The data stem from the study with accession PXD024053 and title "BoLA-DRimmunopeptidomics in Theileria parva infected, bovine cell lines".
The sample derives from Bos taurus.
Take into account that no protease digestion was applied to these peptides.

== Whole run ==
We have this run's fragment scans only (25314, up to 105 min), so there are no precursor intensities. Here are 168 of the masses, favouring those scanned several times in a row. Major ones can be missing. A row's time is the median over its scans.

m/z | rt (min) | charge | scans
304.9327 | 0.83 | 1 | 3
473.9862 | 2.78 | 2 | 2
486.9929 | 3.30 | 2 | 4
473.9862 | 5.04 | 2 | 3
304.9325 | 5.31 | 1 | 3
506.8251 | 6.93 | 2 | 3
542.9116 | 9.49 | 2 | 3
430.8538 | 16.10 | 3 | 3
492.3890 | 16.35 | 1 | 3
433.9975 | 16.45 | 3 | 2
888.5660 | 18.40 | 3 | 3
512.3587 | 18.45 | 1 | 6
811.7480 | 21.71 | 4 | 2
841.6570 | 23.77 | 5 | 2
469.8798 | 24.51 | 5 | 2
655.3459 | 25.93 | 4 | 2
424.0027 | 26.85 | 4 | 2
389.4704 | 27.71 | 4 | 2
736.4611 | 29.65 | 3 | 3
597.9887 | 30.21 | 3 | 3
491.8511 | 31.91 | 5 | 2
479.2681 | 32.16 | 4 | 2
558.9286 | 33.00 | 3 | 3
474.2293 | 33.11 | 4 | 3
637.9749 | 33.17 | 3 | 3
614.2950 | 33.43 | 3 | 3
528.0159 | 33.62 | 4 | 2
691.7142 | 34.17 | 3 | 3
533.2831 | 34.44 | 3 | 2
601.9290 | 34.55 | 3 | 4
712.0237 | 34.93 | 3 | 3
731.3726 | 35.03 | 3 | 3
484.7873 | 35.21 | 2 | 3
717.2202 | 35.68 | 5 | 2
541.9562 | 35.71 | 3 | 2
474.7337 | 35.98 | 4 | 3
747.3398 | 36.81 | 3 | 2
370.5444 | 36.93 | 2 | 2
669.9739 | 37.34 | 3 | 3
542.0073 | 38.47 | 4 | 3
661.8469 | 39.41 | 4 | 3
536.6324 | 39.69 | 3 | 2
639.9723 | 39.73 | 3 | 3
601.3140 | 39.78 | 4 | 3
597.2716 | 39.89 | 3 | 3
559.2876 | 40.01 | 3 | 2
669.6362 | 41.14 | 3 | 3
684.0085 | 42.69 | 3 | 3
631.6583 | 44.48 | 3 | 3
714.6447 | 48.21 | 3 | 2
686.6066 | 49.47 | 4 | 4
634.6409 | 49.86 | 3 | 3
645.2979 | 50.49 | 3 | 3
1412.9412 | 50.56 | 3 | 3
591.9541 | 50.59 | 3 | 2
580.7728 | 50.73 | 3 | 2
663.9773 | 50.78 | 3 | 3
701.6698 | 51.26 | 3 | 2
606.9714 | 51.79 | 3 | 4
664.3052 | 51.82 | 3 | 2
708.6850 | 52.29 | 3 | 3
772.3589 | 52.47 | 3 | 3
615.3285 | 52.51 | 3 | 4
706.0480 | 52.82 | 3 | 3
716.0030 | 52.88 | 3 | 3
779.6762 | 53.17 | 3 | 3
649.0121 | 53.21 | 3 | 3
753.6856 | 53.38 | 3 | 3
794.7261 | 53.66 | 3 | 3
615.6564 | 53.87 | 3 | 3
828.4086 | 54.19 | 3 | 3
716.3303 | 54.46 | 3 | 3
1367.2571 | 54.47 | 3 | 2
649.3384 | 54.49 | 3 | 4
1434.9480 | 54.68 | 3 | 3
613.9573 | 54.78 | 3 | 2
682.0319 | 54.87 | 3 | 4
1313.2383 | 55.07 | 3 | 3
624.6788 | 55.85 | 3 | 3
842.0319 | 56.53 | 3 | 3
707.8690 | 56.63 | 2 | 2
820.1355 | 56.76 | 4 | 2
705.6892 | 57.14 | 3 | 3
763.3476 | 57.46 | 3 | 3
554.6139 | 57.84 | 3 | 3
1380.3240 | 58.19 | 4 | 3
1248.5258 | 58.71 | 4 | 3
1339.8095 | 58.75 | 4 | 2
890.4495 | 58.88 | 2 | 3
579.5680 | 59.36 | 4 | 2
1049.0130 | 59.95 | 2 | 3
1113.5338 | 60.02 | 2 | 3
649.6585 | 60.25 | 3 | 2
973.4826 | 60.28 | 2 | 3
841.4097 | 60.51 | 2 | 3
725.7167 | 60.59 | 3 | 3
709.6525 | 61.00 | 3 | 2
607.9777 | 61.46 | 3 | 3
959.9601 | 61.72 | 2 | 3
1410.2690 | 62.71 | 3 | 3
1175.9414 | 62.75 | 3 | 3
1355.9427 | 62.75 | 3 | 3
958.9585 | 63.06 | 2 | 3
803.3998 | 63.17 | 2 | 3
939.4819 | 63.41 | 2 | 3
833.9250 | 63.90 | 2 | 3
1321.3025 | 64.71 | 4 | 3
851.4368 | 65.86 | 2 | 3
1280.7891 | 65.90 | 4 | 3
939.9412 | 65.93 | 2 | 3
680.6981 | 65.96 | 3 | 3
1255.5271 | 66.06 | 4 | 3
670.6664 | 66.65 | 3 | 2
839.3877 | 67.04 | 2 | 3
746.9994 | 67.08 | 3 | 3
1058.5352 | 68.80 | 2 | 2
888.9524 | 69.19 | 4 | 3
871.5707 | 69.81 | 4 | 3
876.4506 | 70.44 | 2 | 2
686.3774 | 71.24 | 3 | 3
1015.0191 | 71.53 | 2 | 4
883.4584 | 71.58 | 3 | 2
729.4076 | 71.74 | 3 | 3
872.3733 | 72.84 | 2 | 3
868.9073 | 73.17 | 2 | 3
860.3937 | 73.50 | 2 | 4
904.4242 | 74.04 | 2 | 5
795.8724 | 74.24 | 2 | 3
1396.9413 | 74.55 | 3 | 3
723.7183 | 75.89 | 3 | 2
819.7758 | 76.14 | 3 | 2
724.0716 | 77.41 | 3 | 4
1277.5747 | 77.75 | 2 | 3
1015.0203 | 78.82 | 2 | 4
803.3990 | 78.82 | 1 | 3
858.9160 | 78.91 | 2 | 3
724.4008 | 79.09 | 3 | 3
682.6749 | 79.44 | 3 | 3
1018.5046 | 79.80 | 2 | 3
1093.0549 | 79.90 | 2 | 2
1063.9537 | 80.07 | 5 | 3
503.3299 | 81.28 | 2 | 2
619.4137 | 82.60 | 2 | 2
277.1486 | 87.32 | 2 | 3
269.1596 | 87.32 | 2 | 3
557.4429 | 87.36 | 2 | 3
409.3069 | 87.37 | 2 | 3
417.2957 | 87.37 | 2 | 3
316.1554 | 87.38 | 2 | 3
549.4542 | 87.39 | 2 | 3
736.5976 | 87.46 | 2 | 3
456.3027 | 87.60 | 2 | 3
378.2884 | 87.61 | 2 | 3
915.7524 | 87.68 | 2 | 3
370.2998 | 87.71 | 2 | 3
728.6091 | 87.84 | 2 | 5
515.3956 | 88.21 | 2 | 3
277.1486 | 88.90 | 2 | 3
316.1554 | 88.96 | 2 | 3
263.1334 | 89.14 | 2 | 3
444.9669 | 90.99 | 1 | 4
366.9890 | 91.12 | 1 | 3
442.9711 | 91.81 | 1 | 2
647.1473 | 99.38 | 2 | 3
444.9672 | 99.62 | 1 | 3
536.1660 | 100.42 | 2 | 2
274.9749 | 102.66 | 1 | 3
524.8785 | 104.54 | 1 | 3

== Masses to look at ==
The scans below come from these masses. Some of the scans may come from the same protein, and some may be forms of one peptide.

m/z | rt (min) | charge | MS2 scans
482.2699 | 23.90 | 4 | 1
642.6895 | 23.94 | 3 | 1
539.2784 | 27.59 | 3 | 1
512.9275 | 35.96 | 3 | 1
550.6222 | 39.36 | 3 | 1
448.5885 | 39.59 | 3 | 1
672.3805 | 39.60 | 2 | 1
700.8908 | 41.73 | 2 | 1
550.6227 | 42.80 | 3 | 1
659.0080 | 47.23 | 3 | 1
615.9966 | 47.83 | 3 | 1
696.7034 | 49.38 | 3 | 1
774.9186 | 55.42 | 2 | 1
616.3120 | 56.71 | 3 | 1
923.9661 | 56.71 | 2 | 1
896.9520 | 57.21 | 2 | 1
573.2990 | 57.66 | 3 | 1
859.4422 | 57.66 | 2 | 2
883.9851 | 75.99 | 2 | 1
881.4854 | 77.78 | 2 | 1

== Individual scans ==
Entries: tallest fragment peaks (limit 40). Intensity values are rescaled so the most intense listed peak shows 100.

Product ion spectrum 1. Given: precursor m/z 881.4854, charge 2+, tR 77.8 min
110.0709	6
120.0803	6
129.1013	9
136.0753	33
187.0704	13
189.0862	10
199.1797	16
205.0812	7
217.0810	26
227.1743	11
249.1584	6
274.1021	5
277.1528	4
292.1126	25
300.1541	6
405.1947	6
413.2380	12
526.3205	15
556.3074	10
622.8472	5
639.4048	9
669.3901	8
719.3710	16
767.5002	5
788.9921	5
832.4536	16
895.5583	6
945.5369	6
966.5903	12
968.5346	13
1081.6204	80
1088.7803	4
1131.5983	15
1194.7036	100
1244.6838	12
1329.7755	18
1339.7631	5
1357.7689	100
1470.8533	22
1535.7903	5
Peaks accounted for:
ion	m/z
imm(Y)	136.0753
y2-H2O	187.0704
internal SE-CO	189.0862
a2	199.1797
y2	205.0812
internal SE	217.0810
b2	227.1743
internal LY-CO	249.1584
y3-H2O	274.1021
internal LY	277.1528
y3	292.1126
internal IGE	300.1541
y4	405.1947
b4	413.2380
b5	526.3205
b6	639.4048
b7	767.5002
b8	895.5583
b9	966.5903
b10	1081.6204
b11	1194.7036
a12	1329.7755
b12-H2O	1339.7631
b12	1357.7689
b13	1470.8533
y14	1535.7903
Best hit: IIGELLKQADLYISEG [firm, 99%]
Source protein: T-complex protein 1 subunit zeta (CCT6A, Q3MHL7) (or a close relative)

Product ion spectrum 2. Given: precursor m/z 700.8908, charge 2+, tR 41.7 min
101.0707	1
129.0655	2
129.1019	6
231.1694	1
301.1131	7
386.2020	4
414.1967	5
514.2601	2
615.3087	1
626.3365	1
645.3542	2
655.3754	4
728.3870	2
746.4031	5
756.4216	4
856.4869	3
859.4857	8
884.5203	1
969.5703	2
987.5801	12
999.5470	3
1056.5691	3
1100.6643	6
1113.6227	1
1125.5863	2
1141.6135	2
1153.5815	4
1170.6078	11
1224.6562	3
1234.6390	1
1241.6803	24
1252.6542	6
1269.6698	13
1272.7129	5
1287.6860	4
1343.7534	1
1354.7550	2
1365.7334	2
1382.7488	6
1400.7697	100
Peaks accounted for:
ion	m/z
a2	101.0707
b2	129.0655
y2	231.1694
b4	301.1131
a5	386.2020
b5	414.1967
b13-H2O 2+	626.3365
y6	645.3542
b7	655.3754
y7-H2O	728.3870
y7	746.4031
b8	756.4216
y8	859.4857
b9	884.5203
y9-H2O	969.5703
y9	987.5801
b10	999.5470
b11	1056.5691
y10	1100.6643
b12-NH3	1153.5815
b12	1170.6078
a13	1241.6803
b13-NH3	1252.6542
b13	1269.6698
y12	1272.7129
y13	1343.7534
parent	1400.7697
Best hit: GAGDIKLTKDGNVL [firm, 99%]
Source protein: T-complex protein 1 subunit zeta (CCT6A, Q3MHL7)

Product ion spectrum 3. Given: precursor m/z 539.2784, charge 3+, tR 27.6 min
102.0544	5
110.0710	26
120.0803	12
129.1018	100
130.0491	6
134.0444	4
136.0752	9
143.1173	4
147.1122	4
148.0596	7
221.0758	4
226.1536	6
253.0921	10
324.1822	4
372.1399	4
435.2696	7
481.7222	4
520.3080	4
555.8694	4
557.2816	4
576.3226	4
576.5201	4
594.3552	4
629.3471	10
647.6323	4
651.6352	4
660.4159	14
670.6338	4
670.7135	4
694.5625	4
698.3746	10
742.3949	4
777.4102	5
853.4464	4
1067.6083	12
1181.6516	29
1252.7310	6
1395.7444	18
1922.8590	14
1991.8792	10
Peaks accounted for:
ion	m/z
imm(H)	110.0710
y1	134.0444
imm(Y)	136.0752
y2	221.0758
b6 2+	324.1822
b5	576.3226
b6-H2O	629.3471
b13 2+	698.3746
b10	1067.6083
b11	1181.6516
b13	1395.7444
Best hit: RAGYKAAIVHNVDSD [good, 90%]
Source protein: E3 ubiquitin-protein ligase RNF13 (RNF13, Q0VD51)

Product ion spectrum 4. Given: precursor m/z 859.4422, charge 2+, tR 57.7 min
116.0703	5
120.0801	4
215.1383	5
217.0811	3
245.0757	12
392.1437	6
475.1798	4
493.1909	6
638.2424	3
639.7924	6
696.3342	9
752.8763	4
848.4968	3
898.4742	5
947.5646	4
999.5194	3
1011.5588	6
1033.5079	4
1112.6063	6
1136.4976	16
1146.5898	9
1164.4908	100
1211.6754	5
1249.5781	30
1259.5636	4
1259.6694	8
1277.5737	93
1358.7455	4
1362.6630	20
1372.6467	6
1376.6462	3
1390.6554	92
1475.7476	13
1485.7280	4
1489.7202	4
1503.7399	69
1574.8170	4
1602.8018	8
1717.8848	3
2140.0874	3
Peaks accounted for:
ion	m/z
y1	116.0703
imm(F)	120.0801
y2	215.1383
a2	217.0811
b2	245.0757
b3	392.1437
b4-H2O	475.1798
b4	493.1909
b5-H2O	638.2424
a10	1136.4976
b10	1164.4908
a11	1249.5781
b11-H2O	1259.5636
b11	1277.5737
a12	1362.6630
b12-H2O	1372.6467
b12	1390.6554
a13	1475.7476
b13-H2O	1485.7280
b13	1503.7399
a14	1574.8170
b14	1602.8018
Best hit: DEFTYEKGGHIILVP [firm, 99%]
Source protein: E3 ubiquitin-protein ligase RNF13 (RNF13, Q0VD51)

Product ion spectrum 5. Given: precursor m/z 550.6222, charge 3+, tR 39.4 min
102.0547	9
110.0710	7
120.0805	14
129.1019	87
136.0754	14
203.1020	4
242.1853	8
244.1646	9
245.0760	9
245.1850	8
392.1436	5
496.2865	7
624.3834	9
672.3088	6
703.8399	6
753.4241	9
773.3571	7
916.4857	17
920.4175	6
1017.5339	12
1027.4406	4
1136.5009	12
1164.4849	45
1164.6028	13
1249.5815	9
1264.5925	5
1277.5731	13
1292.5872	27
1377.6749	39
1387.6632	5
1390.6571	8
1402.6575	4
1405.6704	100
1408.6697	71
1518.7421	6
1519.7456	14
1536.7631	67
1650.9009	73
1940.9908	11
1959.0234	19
Peaks accounted for:
ion	m/z
imm(E)	102.0547
imm(H)	110.0710
imm(F)	120.0805
imm(Y)	136.0754
b2	242.1853
internal DE	245.0760
y2	245.1850
internal DEF	392.1436
y5	496.2865
y6	624.3834
y7	753.4241
y8	916.4857
y9	1017.5339
y10	1164.6028
a12	1377.6749
b12-H2O	1387.6632
y12-H2O	1390.6571
b12	1405.6704
y12	1408.6697
b13	1518.7421
y13-NH3	1519.7456
y13	1536.7631
Best hit: LKDEFTYEKGGHII [firm, 99%]
Source protein: E3 ubiquitin-protein ligase RNF13 (RNF13, Q0VD51)

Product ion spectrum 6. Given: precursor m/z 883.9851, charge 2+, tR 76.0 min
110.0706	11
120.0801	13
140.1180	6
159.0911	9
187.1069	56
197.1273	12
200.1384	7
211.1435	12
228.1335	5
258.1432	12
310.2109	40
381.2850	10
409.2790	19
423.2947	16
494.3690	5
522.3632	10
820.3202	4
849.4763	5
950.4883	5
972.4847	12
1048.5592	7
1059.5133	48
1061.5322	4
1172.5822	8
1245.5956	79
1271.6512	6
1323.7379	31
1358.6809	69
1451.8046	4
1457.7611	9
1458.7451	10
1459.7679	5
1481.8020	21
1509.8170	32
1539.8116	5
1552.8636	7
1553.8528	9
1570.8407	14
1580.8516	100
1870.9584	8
Peaks accounted for:
ion	m/z
imm(W)	159.0911
y2	187.1069
b2	197.1273
internal PL	211.1435
y3	258.1432
b3	310.2109
a4	381.2850
b4	409.2790
internal PLVL	423.2947
a5	494.3690
b5	522.3632
y9	972.4847
y10	1059.5133
y11	1245.5956
b12	1323.7379
y12	1358.6809
b13	1509.8170
a14	1552.8636
y14	1570.8407
b14	1580.8516
Best hit: VPLVLWSSDRGLWAPA [firm, 99%]
Source protein: V-type proton ATPase subunit S1 (ATP6AP1, P40682)

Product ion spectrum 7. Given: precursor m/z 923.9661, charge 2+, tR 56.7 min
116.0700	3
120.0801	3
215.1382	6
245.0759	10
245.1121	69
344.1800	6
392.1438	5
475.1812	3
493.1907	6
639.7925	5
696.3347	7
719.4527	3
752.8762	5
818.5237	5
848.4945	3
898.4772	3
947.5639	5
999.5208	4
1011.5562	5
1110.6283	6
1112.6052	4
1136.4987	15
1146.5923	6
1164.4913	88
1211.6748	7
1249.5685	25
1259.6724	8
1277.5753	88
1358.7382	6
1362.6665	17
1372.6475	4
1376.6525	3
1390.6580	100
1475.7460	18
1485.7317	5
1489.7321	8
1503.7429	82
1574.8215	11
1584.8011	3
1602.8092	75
Against scan 4, this peptide measures about 129.05 Da heavier. The peaks in common include that scan's b2, b3, b4, b10, b11, b12, b13 and b14. Moved by the same mass: that scan's y1 to 245.1121 (y2 here), y2 to 344.1800 (y3 here).
Peaks accounted for:
ion	m/z
imm(F)	120.0801
b2	245.0759
y2	245.1121
y3	344.1800
b3	392.1438
b4-H2O	475.1812
b4	493.1907
a10	1136.4987
b10	1164.4913
b11	1277.5753
a12	1362.6665
b12-H2O	1372.6475
b12	1390.6580
a13	1475.7460
b13-H2O	1485.7317
b13	1503.7429
a14	1574.8215
b14-H2O	1584.8011
b14	1602.8092
Best hit: DEFTYEKGGHIILVPE [firm, 99%]
Source protein: E3 ubiquitin-protein ligase RNF13 (RNF13, Q0VD51)

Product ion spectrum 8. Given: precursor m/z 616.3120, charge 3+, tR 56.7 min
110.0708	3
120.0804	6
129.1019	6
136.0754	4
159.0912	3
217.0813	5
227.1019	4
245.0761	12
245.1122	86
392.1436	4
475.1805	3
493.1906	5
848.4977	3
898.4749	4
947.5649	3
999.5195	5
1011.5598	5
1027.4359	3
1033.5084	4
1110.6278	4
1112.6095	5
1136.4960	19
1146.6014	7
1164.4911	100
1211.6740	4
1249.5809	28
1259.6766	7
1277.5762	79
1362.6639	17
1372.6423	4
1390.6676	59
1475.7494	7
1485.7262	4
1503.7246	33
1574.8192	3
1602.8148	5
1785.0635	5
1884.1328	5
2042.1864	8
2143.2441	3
Same neutral mass as scan 7, in a different charge state and at about the same time. The peaks in common include scan 7's b2, b3, b4, b10, b11, b12, b14 and y2.
Peaks accounted for:
ion	m/z
imm(H)	110.0708
imm(F)	120.0804
imm(Y)	136.0754
a2	217.0813
y2-H2O	227.1019
b2	245.0761
y2	245.1122
b3	392.1436
b4-H2O	475.1805
b4	493.1906
b9	1027.4359
a10	1136.4960
b10	1164.4911
a11	1249.5809
b11	1277.5762
a12	1362.6639
b12-H2O	1372.6423
b12	1390.6676
b13-H2O	1485.7262
a14	1574.8192
b14	1602.8148
Best hit: DEFTYEKGGHIILVPE [firm, 99%]
Source protein: E3 ubiquitin-protein ligase RNF13 (RNF13, Q0VD51)

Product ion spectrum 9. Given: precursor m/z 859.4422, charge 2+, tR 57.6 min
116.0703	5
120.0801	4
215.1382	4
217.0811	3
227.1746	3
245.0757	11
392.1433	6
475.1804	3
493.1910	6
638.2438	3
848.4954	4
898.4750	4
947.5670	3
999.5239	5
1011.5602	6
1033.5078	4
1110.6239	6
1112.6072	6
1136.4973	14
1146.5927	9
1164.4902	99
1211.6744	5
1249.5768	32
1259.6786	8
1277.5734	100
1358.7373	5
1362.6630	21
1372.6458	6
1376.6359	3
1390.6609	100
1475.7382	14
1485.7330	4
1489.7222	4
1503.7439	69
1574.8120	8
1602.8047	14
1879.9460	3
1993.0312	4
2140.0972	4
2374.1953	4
The same precursor as scan 4 and at about the same time. Recurring here: scan 4's b4, b10, b11, b12, b13, b14, y1 and y2.
Peaks accounted for:
ion	m/z
y1	116.0703
imm(F)	120.0801
y2	215.1382
a2	217.0811
internal II	227.1746
b2	245.0757
b3	392.1433
b4-H2O	475.1804
b4	493.1910
b5-H2O	638.2438
a10	1136.4973
b10	1164.4902
a11	1249.5768
b11	1277.5734
a12	1362.6630
b12-H2O	1372.6458
b12	1390.6609
a13	1475.7382
b13-H2O	1485.7330
b13	1503.7439
a14	1574.8120
b14	1602.8047
Best hit: DEFTYEKGGHIILVP [firm, 99%]
Source protein: E3 ubiquitin-protein ligase RNF13 (RNF13, Q0VD51)

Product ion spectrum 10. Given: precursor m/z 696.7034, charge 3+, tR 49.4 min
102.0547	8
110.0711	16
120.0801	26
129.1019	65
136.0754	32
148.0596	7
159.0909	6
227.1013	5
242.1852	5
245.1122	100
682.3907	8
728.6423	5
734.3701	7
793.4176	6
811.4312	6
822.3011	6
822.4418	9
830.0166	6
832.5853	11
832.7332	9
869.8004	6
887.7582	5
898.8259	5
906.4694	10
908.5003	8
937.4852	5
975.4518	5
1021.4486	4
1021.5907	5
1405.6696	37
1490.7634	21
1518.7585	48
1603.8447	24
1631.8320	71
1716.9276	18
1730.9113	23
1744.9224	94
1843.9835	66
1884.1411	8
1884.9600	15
Against scan 7, the neutral mass is about 241.17 Da heavier. Recurring here: scan 7's y2. Moved by the same mass: scan 7's b4 to 734.3701 (b6 here), b10 to 1405.6696 (b12 here), b11 to 1518.7585 (b13 here), b12 to 1631.8320 (b14 here), b13 to 1744.9224 (b15 here).
Peaks accounted for:
ion	m/z
imm(E)	102.0547
imm(H)	110.0711
imm(F)	120.0801
imm(Y)	136.0754
y1	148.0596
y2-H2O	227.1013
b2	242.1852
y2	245.1122
b6	734.3701
y14-NH3 2+	793.4176
b12	1405.6696
a13	1490.7634
b13	1518.7585
a14	1603.8447
b14	1631.8320
a15	1716.9276
b15	1744.9224
b16	1843.9835
Best hit: LKDEFTYEKGGHIILVPE [good, 90%]
Source protein: E3 ubiquitin-protein ligase RNF13 (RNF13, Q0VD51)

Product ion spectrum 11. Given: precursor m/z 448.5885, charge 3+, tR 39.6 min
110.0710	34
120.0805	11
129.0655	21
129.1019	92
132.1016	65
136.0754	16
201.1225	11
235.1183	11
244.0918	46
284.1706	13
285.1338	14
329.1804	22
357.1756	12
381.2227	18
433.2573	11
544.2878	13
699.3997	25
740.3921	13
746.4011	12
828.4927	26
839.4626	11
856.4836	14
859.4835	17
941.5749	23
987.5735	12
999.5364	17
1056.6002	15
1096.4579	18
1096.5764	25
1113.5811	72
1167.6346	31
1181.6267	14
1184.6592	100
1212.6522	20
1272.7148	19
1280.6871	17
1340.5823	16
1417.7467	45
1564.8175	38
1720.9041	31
Against scan 2, this peptide measures about 57.02 Da lighter. Recurring here: scan 2's y7, y8, y9 and y12. Moved by the same mass: scan 2's b4 to 244.0918 (b3 here), b5 to 357.1756 (b4 here), b8 to 699.3997 (b7 here), b11 to 999.5364 (b10 here), b12 to 1113.5811 (b11 here).
Peaks accounted for:
ion	m/z
b2	129.0655
y1	132.1016
b3	244.0918
a4	329.1804
b4	357.1756
b7	699.3997
y7	746.4011
y8	859.4835
y9	987.5735
b10	999.5364
b11	1113.5811
a12	1184.6592
b12	1212.6522
y12	1272.7148
Best hit: AGDIKLTKDGNVL [firm, 99%]
Source protein: T-complex protein 1 subunit zeta (CCT6A, Q3MHL7)
Probable second peptide in the scan: AGVFHVEKNGRYSISK (4+), giving y10 1181.6267, y11 1280.6871, y12 1417.7467, y13 1564.8175, y15 1720.9041

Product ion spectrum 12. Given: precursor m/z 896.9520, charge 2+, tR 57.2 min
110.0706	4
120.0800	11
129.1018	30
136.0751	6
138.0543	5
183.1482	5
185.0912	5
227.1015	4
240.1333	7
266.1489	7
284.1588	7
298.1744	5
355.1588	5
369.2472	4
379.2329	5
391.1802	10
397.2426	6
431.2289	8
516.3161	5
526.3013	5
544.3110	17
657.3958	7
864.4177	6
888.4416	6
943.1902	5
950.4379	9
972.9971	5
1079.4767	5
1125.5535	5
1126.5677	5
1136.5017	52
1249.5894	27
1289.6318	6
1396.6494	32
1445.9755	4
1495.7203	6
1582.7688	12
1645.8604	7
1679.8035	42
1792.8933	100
Peaks accounted for:
ion	m/z
imm(F)	120.0800
a2	183.1482
internal PS	185.0912
internal PSV-H2O	266.1489
internal PSV	284.1588
b3	298.1744
a4	369.2472
b4-H2O	379.2329
y3	391.1802
b4	397.2426
internal PSVF	431.2289
a5	516.3161
b5-H2O	526.3013
b5	544.3110
b6	657.3958
parent-NH3 2+	888.4416
y9	950.4379
y10	1079.4767
y11	1136.5017
y12	1249.5894
b13	1289.6318
y13	1396.6494
y14	1495.7203
y16	1679.8035
parent	1792.8933
Best hit: IPSVFIGESSANSLKDE [firm, 99%]
Source protein: E3 ubiquitin-protein ligase RNF13 (RNF13, Q0VD51)

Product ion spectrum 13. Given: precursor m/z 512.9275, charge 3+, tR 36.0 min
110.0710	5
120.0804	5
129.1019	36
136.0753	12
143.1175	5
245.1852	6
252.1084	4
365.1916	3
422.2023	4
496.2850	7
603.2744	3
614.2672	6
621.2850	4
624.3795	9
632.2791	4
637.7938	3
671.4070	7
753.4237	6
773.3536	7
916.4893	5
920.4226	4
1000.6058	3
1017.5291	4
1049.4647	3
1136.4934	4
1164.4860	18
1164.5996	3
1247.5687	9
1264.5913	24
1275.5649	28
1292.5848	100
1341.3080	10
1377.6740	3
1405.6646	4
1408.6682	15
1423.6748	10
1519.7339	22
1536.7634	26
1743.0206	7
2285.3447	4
Relative to scan 5, this peptide measures about 113.08 Da lighter. Recurring here: that scan's y2, y5, y6, y7, y8, y9, y10 and y12. Shifted by that mass: scan 5's b12 to 1292.5848 (b11 here), b13 to 1405.6646 (b12 here).
Peaks accounted for:
ion	m/z
imm(H)	110.0710
imm(F)	120.0804
imm(Y)	136.0753
y2	245.1852
b4-NH3 2+	252.1084
internal GGHI	365.1916
y5	496.2850
b5-H2O	603.2744
b5	621.2850
y6	624.3795
b11-H2O 2+	637.7938
y7	753.4237
y8	916.4893
y9	1017.5291
y10	1164.5996
a11	1264.5913
b11-NH3	1275.5649
b11	1292.5848
a12	1377.6740
b12	1405.6646
y12	1408.6682
parent	1536.7634
Best hit: KDEFTYEKGGHII [firm, 99%]
Source protein: E3 ubiquitin-protein ligase RNF13 (RNF13, Q0VD51)

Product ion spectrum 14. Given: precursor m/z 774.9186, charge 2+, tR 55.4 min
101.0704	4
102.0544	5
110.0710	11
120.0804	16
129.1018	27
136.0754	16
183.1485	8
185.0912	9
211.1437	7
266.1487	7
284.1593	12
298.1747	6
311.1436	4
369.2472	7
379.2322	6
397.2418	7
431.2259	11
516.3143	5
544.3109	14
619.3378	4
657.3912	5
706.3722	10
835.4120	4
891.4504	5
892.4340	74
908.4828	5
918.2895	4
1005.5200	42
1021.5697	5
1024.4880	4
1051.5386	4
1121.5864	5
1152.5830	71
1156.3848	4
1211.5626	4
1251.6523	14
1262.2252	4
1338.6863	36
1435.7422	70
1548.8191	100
Relative to scan 12, this peptide measures about 244.07 Da lighter. Shared peaks include scan 12's b3, b4, b5 and b6. Shifted by that mass: scan 12's y9 to 706.3722 (y7 here), y10 to 835.4120 (y8 here), y11 to 892.4340 (y9 here), y12 to 1005.5200 (y10 here), y13 to 1152.5830 (y11 here).
Peaks accounted for:
ion	m/z
imm(E)	102.0544
imm(F)	120.0804
y1-H2O	129.1018
a2	183.1485
internal PS	185.0912
b2	211.1437
internal PSV-H2O	266.1487
internal PSV	284.1593
b3	298.1747
a4	369.2472
b4-H2O	379.2322
b4	397.2418
internal PSVF	431.2259
a5	516.3143
b5	544.3109
y6	619.3378
b6	657.3912
y7	706.3722
y8	835.4120
y9	892.4340
y10	1005.5200
y11	1152.5830
y12	1251.6523
y13	1338.6863
y14	1435.7422
parent	1548.8191
Best hit: IPSVFIGESSANSLK [firm, 99%]
Source protein: E3 ubiquitin-protein ligase RNF13 (RNF13, Q0VD51)

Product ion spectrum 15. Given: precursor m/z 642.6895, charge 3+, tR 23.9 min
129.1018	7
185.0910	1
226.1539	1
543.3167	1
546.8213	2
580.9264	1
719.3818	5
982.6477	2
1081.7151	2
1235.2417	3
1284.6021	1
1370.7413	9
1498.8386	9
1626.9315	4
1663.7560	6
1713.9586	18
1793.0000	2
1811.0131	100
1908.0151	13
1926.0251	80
Peaks accounted for:
ion	m/z
a2	185.0910
y9-NH3 2+	543.3167
y6	719.3818
y11	1370.7413
y12	1498.8386
y13	1626.9315
y14	1713.9586
y15-H2O	1793.0000
y15	1811.0131
Best hit: DPSKKHMRKVPNGYLR [good, 90%]
Source protein: Tartrate-resistant acid phosphatase type 5 (ACP5, E1B8A0)

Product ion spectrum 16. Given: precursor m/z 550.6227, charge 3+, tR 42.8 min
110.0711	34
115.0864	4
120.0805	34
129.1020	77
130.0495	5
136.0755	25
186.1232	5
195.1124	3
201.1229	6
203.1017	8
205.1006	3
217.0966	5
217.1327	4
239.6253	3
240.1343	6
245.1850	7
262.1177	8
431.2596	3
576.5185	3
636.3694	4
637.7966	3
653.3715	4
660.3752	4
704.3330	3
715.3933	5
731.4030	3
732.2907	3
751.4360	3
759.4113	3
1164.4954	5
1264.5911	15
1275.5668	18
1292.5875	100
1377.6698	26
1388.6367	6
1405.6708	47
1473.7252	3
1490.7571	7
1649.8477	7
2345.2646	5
Relative to scan 13, the neutral mass is about 113.09 Da heavier. Recurring here: scan 13's b11, b12 and y2.
Peaks accounted for:
ion	m/z
imm(H)	110.0711
imm(F)	120.0805
imm(Y)	136.0755
internal KG	186.1232
y2	245.1850
b11-H2O 2+	637.7966
a11	1264.5911
b11-NH3	1275.5668
b11	1292.5875
b12-NH3	1388.6367
b12	1405.6708
parent	1649.8477
Best hit: KDEFTYEKGGHIIL [tentative, 60%]
Source protein: E3 ubiquitin-protein ligase RNF13 (RNF13, Q0VD51), if the peptide is right

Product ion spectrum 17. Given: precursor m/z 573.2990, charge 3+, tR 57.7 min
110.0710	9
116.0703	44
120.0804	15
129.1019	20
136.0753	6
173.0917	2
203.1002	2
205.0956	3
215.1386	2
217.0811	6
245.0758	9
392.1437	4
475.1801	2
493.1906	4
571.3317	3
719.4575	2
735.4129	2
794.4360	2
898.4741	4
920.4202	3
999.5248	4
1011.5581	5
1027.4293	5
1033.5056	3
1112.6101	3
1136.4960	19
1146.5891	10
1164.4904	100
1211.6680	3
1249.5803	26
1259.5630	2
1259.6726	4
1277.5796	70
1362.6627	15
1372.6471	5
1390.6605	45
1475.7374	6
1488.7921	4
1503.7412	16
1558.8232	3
The same neutral mass as scan 4, in a different charge state and at about the same time. Shared peaks include scan 4's b3, b4, b10, b11, b12, b13, y1 and y2.
Peaks accounted for:
ion	m/z
imm(H)	110.0710
y1	116.0703
imm(F)	120.0804
imm(Y)	136.0753
y2	215.1386
a2	217.0811
b2	245.0758
b3	392.1437
b4-H2O	475.1801
b4	493.1906
b9	1027.4293
a10	1136.4960
b10	1164.4904
a11	1249.5803
b11-H2O	1259.5630
b11	1277.5796
a12	1362.6627
b12-H2O	1372.6471
b12	1390.6605
a13	1475.7374
b13	1503.7412
Best hit: DEFTYEKGGHIILVP [firm, 99%]
Source protein: E3 ubiquitin-protein ligase RNF13 (RNF13, Q0VD51)

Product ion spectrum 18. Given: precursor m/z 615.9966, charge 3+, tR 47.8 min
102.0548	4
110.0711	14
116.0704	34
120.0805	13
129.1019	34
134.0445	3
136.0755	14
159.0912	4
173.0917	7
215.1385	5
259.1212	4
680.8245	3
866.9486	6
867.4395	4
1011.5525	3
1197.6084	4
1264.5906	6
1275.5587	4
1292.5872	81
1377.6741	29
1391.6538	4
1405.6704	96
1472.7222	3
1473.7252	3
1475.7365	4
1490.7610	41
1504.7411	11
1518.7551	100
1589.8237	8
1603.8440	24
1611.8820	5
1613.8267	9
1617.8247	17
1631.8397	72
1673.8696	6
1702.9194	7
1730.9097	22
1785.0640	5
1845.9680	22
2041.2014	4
Against scan 17, this peptide measures about 128.09 Da heavier. The peaks in common include that scan's y1 and y2. Shifted by that mass: scan 17's b10 to 1292.5872 (b11 here), b11 to 1405.6704 (b12 here), b12 to 1518.7551 (b13 here), b13 to 1631.8397 (b14 here).
Peaks accounted for:
ion	m/z
imm(E)	102.0548
imm(H)	110.0711
y1	116.0704
imm(F)	120.0805
imm(Y)	136.0755
y2	215.1385
a11	1264.5906
b11-NH3	1275.5587
b11	1292.5872
a12	1377.6741
b12	1405.6704
a13	1490.7610
b13	1518.7551
a14	1603.8440
b14-H2O	1613.8267
b14	1631.8397
a15	1702.9194
b15	1730.9097
parent	1845.9680
Best hit: KDEFTYEKGGHIILVP [good, 90%]
Source protein: E3 ubiquitin-protein ligase RNF13 (RNF13, Q0VD51)

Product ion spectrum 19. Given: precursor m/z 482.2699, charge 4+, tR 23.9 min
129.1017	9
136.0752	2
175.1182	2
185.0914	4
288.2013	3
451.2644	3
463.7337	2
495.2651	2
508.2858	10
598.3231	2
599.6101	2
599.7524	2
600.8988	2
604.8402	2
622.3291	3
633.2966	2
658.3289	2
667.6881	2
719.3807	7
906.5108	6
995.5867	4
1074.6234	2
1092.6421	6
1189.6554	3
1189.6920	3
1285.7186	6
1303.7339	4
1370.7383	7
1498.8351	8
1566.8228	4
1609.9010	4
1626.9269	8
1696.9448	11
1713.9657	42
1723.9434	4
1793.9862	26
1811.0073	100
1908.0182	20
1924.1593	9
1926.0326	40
Same neutral mass as scan 15, in a different charge state and at about the same time. Shared peaks include scan 15's y6, y11, y12, y13, y14 and y15.
Peaks accounted for:
ion	m/z
imm(Y)	136.0752
y1	175.1182
a2	185.0914
y2	288.2013
y3	451.2644
y4	508.2858
y5	622.3291
y6	719.3807
b10-H2O	1189.6554
y11	1370.7383
y12	1498.8351
y13-NH3	1609.9010
y13	1626.9269
y14-NH3	1696.9448
y14	1713.9657
y15-NH3	1793.9862
y15	1811.0073
parent	1926.0326
Best hit: DPSKKHMRKVPNGYLR [firm, 99%]
Source protein: Tartrate-resistant acid phosphatase type 5 (ACP5, E1B8A0)

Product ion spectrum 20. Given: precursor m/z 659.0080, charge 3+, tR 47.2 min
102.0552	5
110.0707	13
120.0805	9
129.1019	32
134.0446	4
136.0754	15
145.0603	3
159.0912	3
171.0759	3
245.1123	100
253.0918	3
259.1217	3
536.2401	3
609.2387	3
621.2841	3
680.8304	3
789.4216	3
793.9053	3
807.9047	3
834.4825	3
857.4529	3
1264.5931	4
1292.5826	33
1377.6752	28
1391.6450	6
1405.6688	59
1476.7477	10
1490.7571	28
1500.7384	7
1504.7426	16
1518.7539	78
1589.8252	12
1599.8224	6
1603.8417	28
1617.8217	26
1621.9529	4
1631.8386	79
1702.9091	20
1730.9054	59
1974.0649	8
Compared with scan 10, this peptide measures about 113.09 Da lighter. The peaks in common include scan 10's y2. Moved by the same mass: that scan's b6 to 621.2841 (b5 here), b12 to 1292.5826 (b11 here), b13 to 1405.6688 (b12 here), b14 to 1518.7539 (b13 here), b15 to 1631.8386 (b14 here).
Peaks accounted for:
ion	m/z
imm(E)	102.0552
imm(H)	110.0707
imm(F)	120.0805
imm(Y)	136.0754
y2	245.1123
b5	621.2841
b14-NH3 2+	807.9047
a11	1264.5931
b11	1292.5826
a12	1377.6752
b12	1405.6688
a13	1490.7571
b13-H2O	1500.7384
b13	1518.7539
a14	1603.8417
b14	1631.8386
a15	1702.9091
b15	1730.9054
Best hit: KDEFTYEKGGHIILVPE [good, 90%]
Source protein: E3 ubiquitin-protein ligase RNF13 (RNF13, Q0VD51)

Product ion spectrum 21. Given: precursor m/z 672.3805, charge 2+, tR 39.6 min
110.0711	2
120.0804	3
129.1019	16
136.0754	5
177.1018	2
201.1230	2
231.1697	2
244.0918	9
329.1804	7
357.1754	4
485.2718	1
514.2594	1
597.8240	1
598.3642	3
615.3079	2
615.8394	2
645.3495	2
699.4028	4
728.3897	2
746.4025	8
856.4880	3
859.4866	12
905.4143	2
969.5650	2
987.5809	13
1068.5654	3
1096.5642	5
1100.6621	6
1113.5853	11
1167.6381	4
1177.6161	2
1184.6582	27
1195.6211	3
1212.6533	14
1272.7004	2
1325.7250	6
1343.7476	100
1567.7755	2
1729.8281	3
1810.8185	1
The same neutral mass as scan 11, at another charge and at about the same time. Recurring here: that scan's b4, b7, b11, b12, y7, y8, y9 and y12.
Peaks accounted for:
ion	m/z
y2	231.1697
b3	244.0918
a4	329.1804
b4	357.1754
b5	485.2718
b12-H2O 2+	597.8240
y6	645.3495
b7	699.4028
y7-H2O	728.3897
y7	746.4025
y8	859.4866
y9-H2O	969.5650
y9	987.5809
b11-NH3	1096.5642
y10	1100.6621
b11	1113.5853
a12	1184.6582
b12-NH3	1195.6211
b12	1212.6533
y12	1272.7004
parent	1343.7476
Best hit: AGDIKLTKDGNVL [firm, 99%]
Source protein: T-complex protein 1 subunit zeta (CCT6A, Q3MHL7)

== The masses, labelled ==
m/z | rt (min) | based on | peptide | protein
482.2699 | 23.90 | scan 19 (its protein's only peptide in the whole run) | DPSKKHMRKVPNGYLR | ACP5 (rests on one peptide)
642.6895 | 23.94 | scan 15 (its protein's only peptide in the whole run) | DPSKKHMRKVPNGYLR | ACP5 (rests on one peptide)
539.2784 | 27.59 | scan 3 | RAGYKAAIVHNVDSD | RNF13
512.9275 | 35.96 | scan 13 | KDEFTYEKGGHII | RNF13
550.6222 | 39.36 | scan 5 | LKDEFTYEKGGHII | RNF13
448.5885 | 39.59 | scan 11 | AGDIKLTKDGNVL | CCT6A
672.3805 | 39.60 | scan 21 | AGDIKLTKDGNVL | CCT6A
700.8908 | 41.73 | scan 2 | GAGDIKLTKDGNVL | CCT6A
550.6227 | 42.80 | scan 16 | KDEFTYEKGGHIIL (uncertain) | RNF13, if the peptide is right
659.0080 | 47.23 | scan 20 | KDEFTYEKGGHIILVPE | RNF13
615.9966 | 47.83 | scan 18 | KDEFTYEKGGHIILVP | RNF13
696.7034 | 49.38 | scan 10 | LKDEFTYEKGGHIILVPE | RNF13
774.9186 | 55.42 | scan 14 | IPSVFIGESSANSLK | RNF13
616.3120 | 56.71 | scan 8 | DEFTYEKGGHIILVPE | RNF13
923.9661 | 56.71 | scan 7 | DEFTYEKGGHIILVPE | RNF13
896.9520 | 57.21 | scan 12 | IPSVFIGESSANSLKDE | RNF13
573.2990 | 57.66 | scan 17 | DEFTYEKGGHIILVP | RNF13
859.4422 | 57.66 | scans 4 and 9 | DEFTYEKGGHIILVP | RNF13
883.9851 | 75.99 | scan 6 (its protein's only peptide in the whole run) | VPLVLWSSDRGLWAPA | ATP6AP1 (rests on one peptide)
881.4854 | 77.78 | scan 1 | IIGELLKQADLYISEG | CCT6A (or a close relative)

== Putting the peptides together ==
- Scans 1, 2, 11 and 21: 3 peptides of T-complex protein 1 subunit zeta (CCT6A, Q3MHL7). These scans cover residues 50-63 and 98-113 of its 531 residues. 1 of the peptides could also come from a close relative.
- Scans 3, 4, 5, 7, 8, 9, 10, 12, 13, 14, 17, 18 and 20: 10 peptides of E3 ubiquitin-protein ligase RNF13 (RNF13, Q0VD51). These scans cover residues 113-127 and 145-175 of its 380 residues. Scan 16 may belong here too.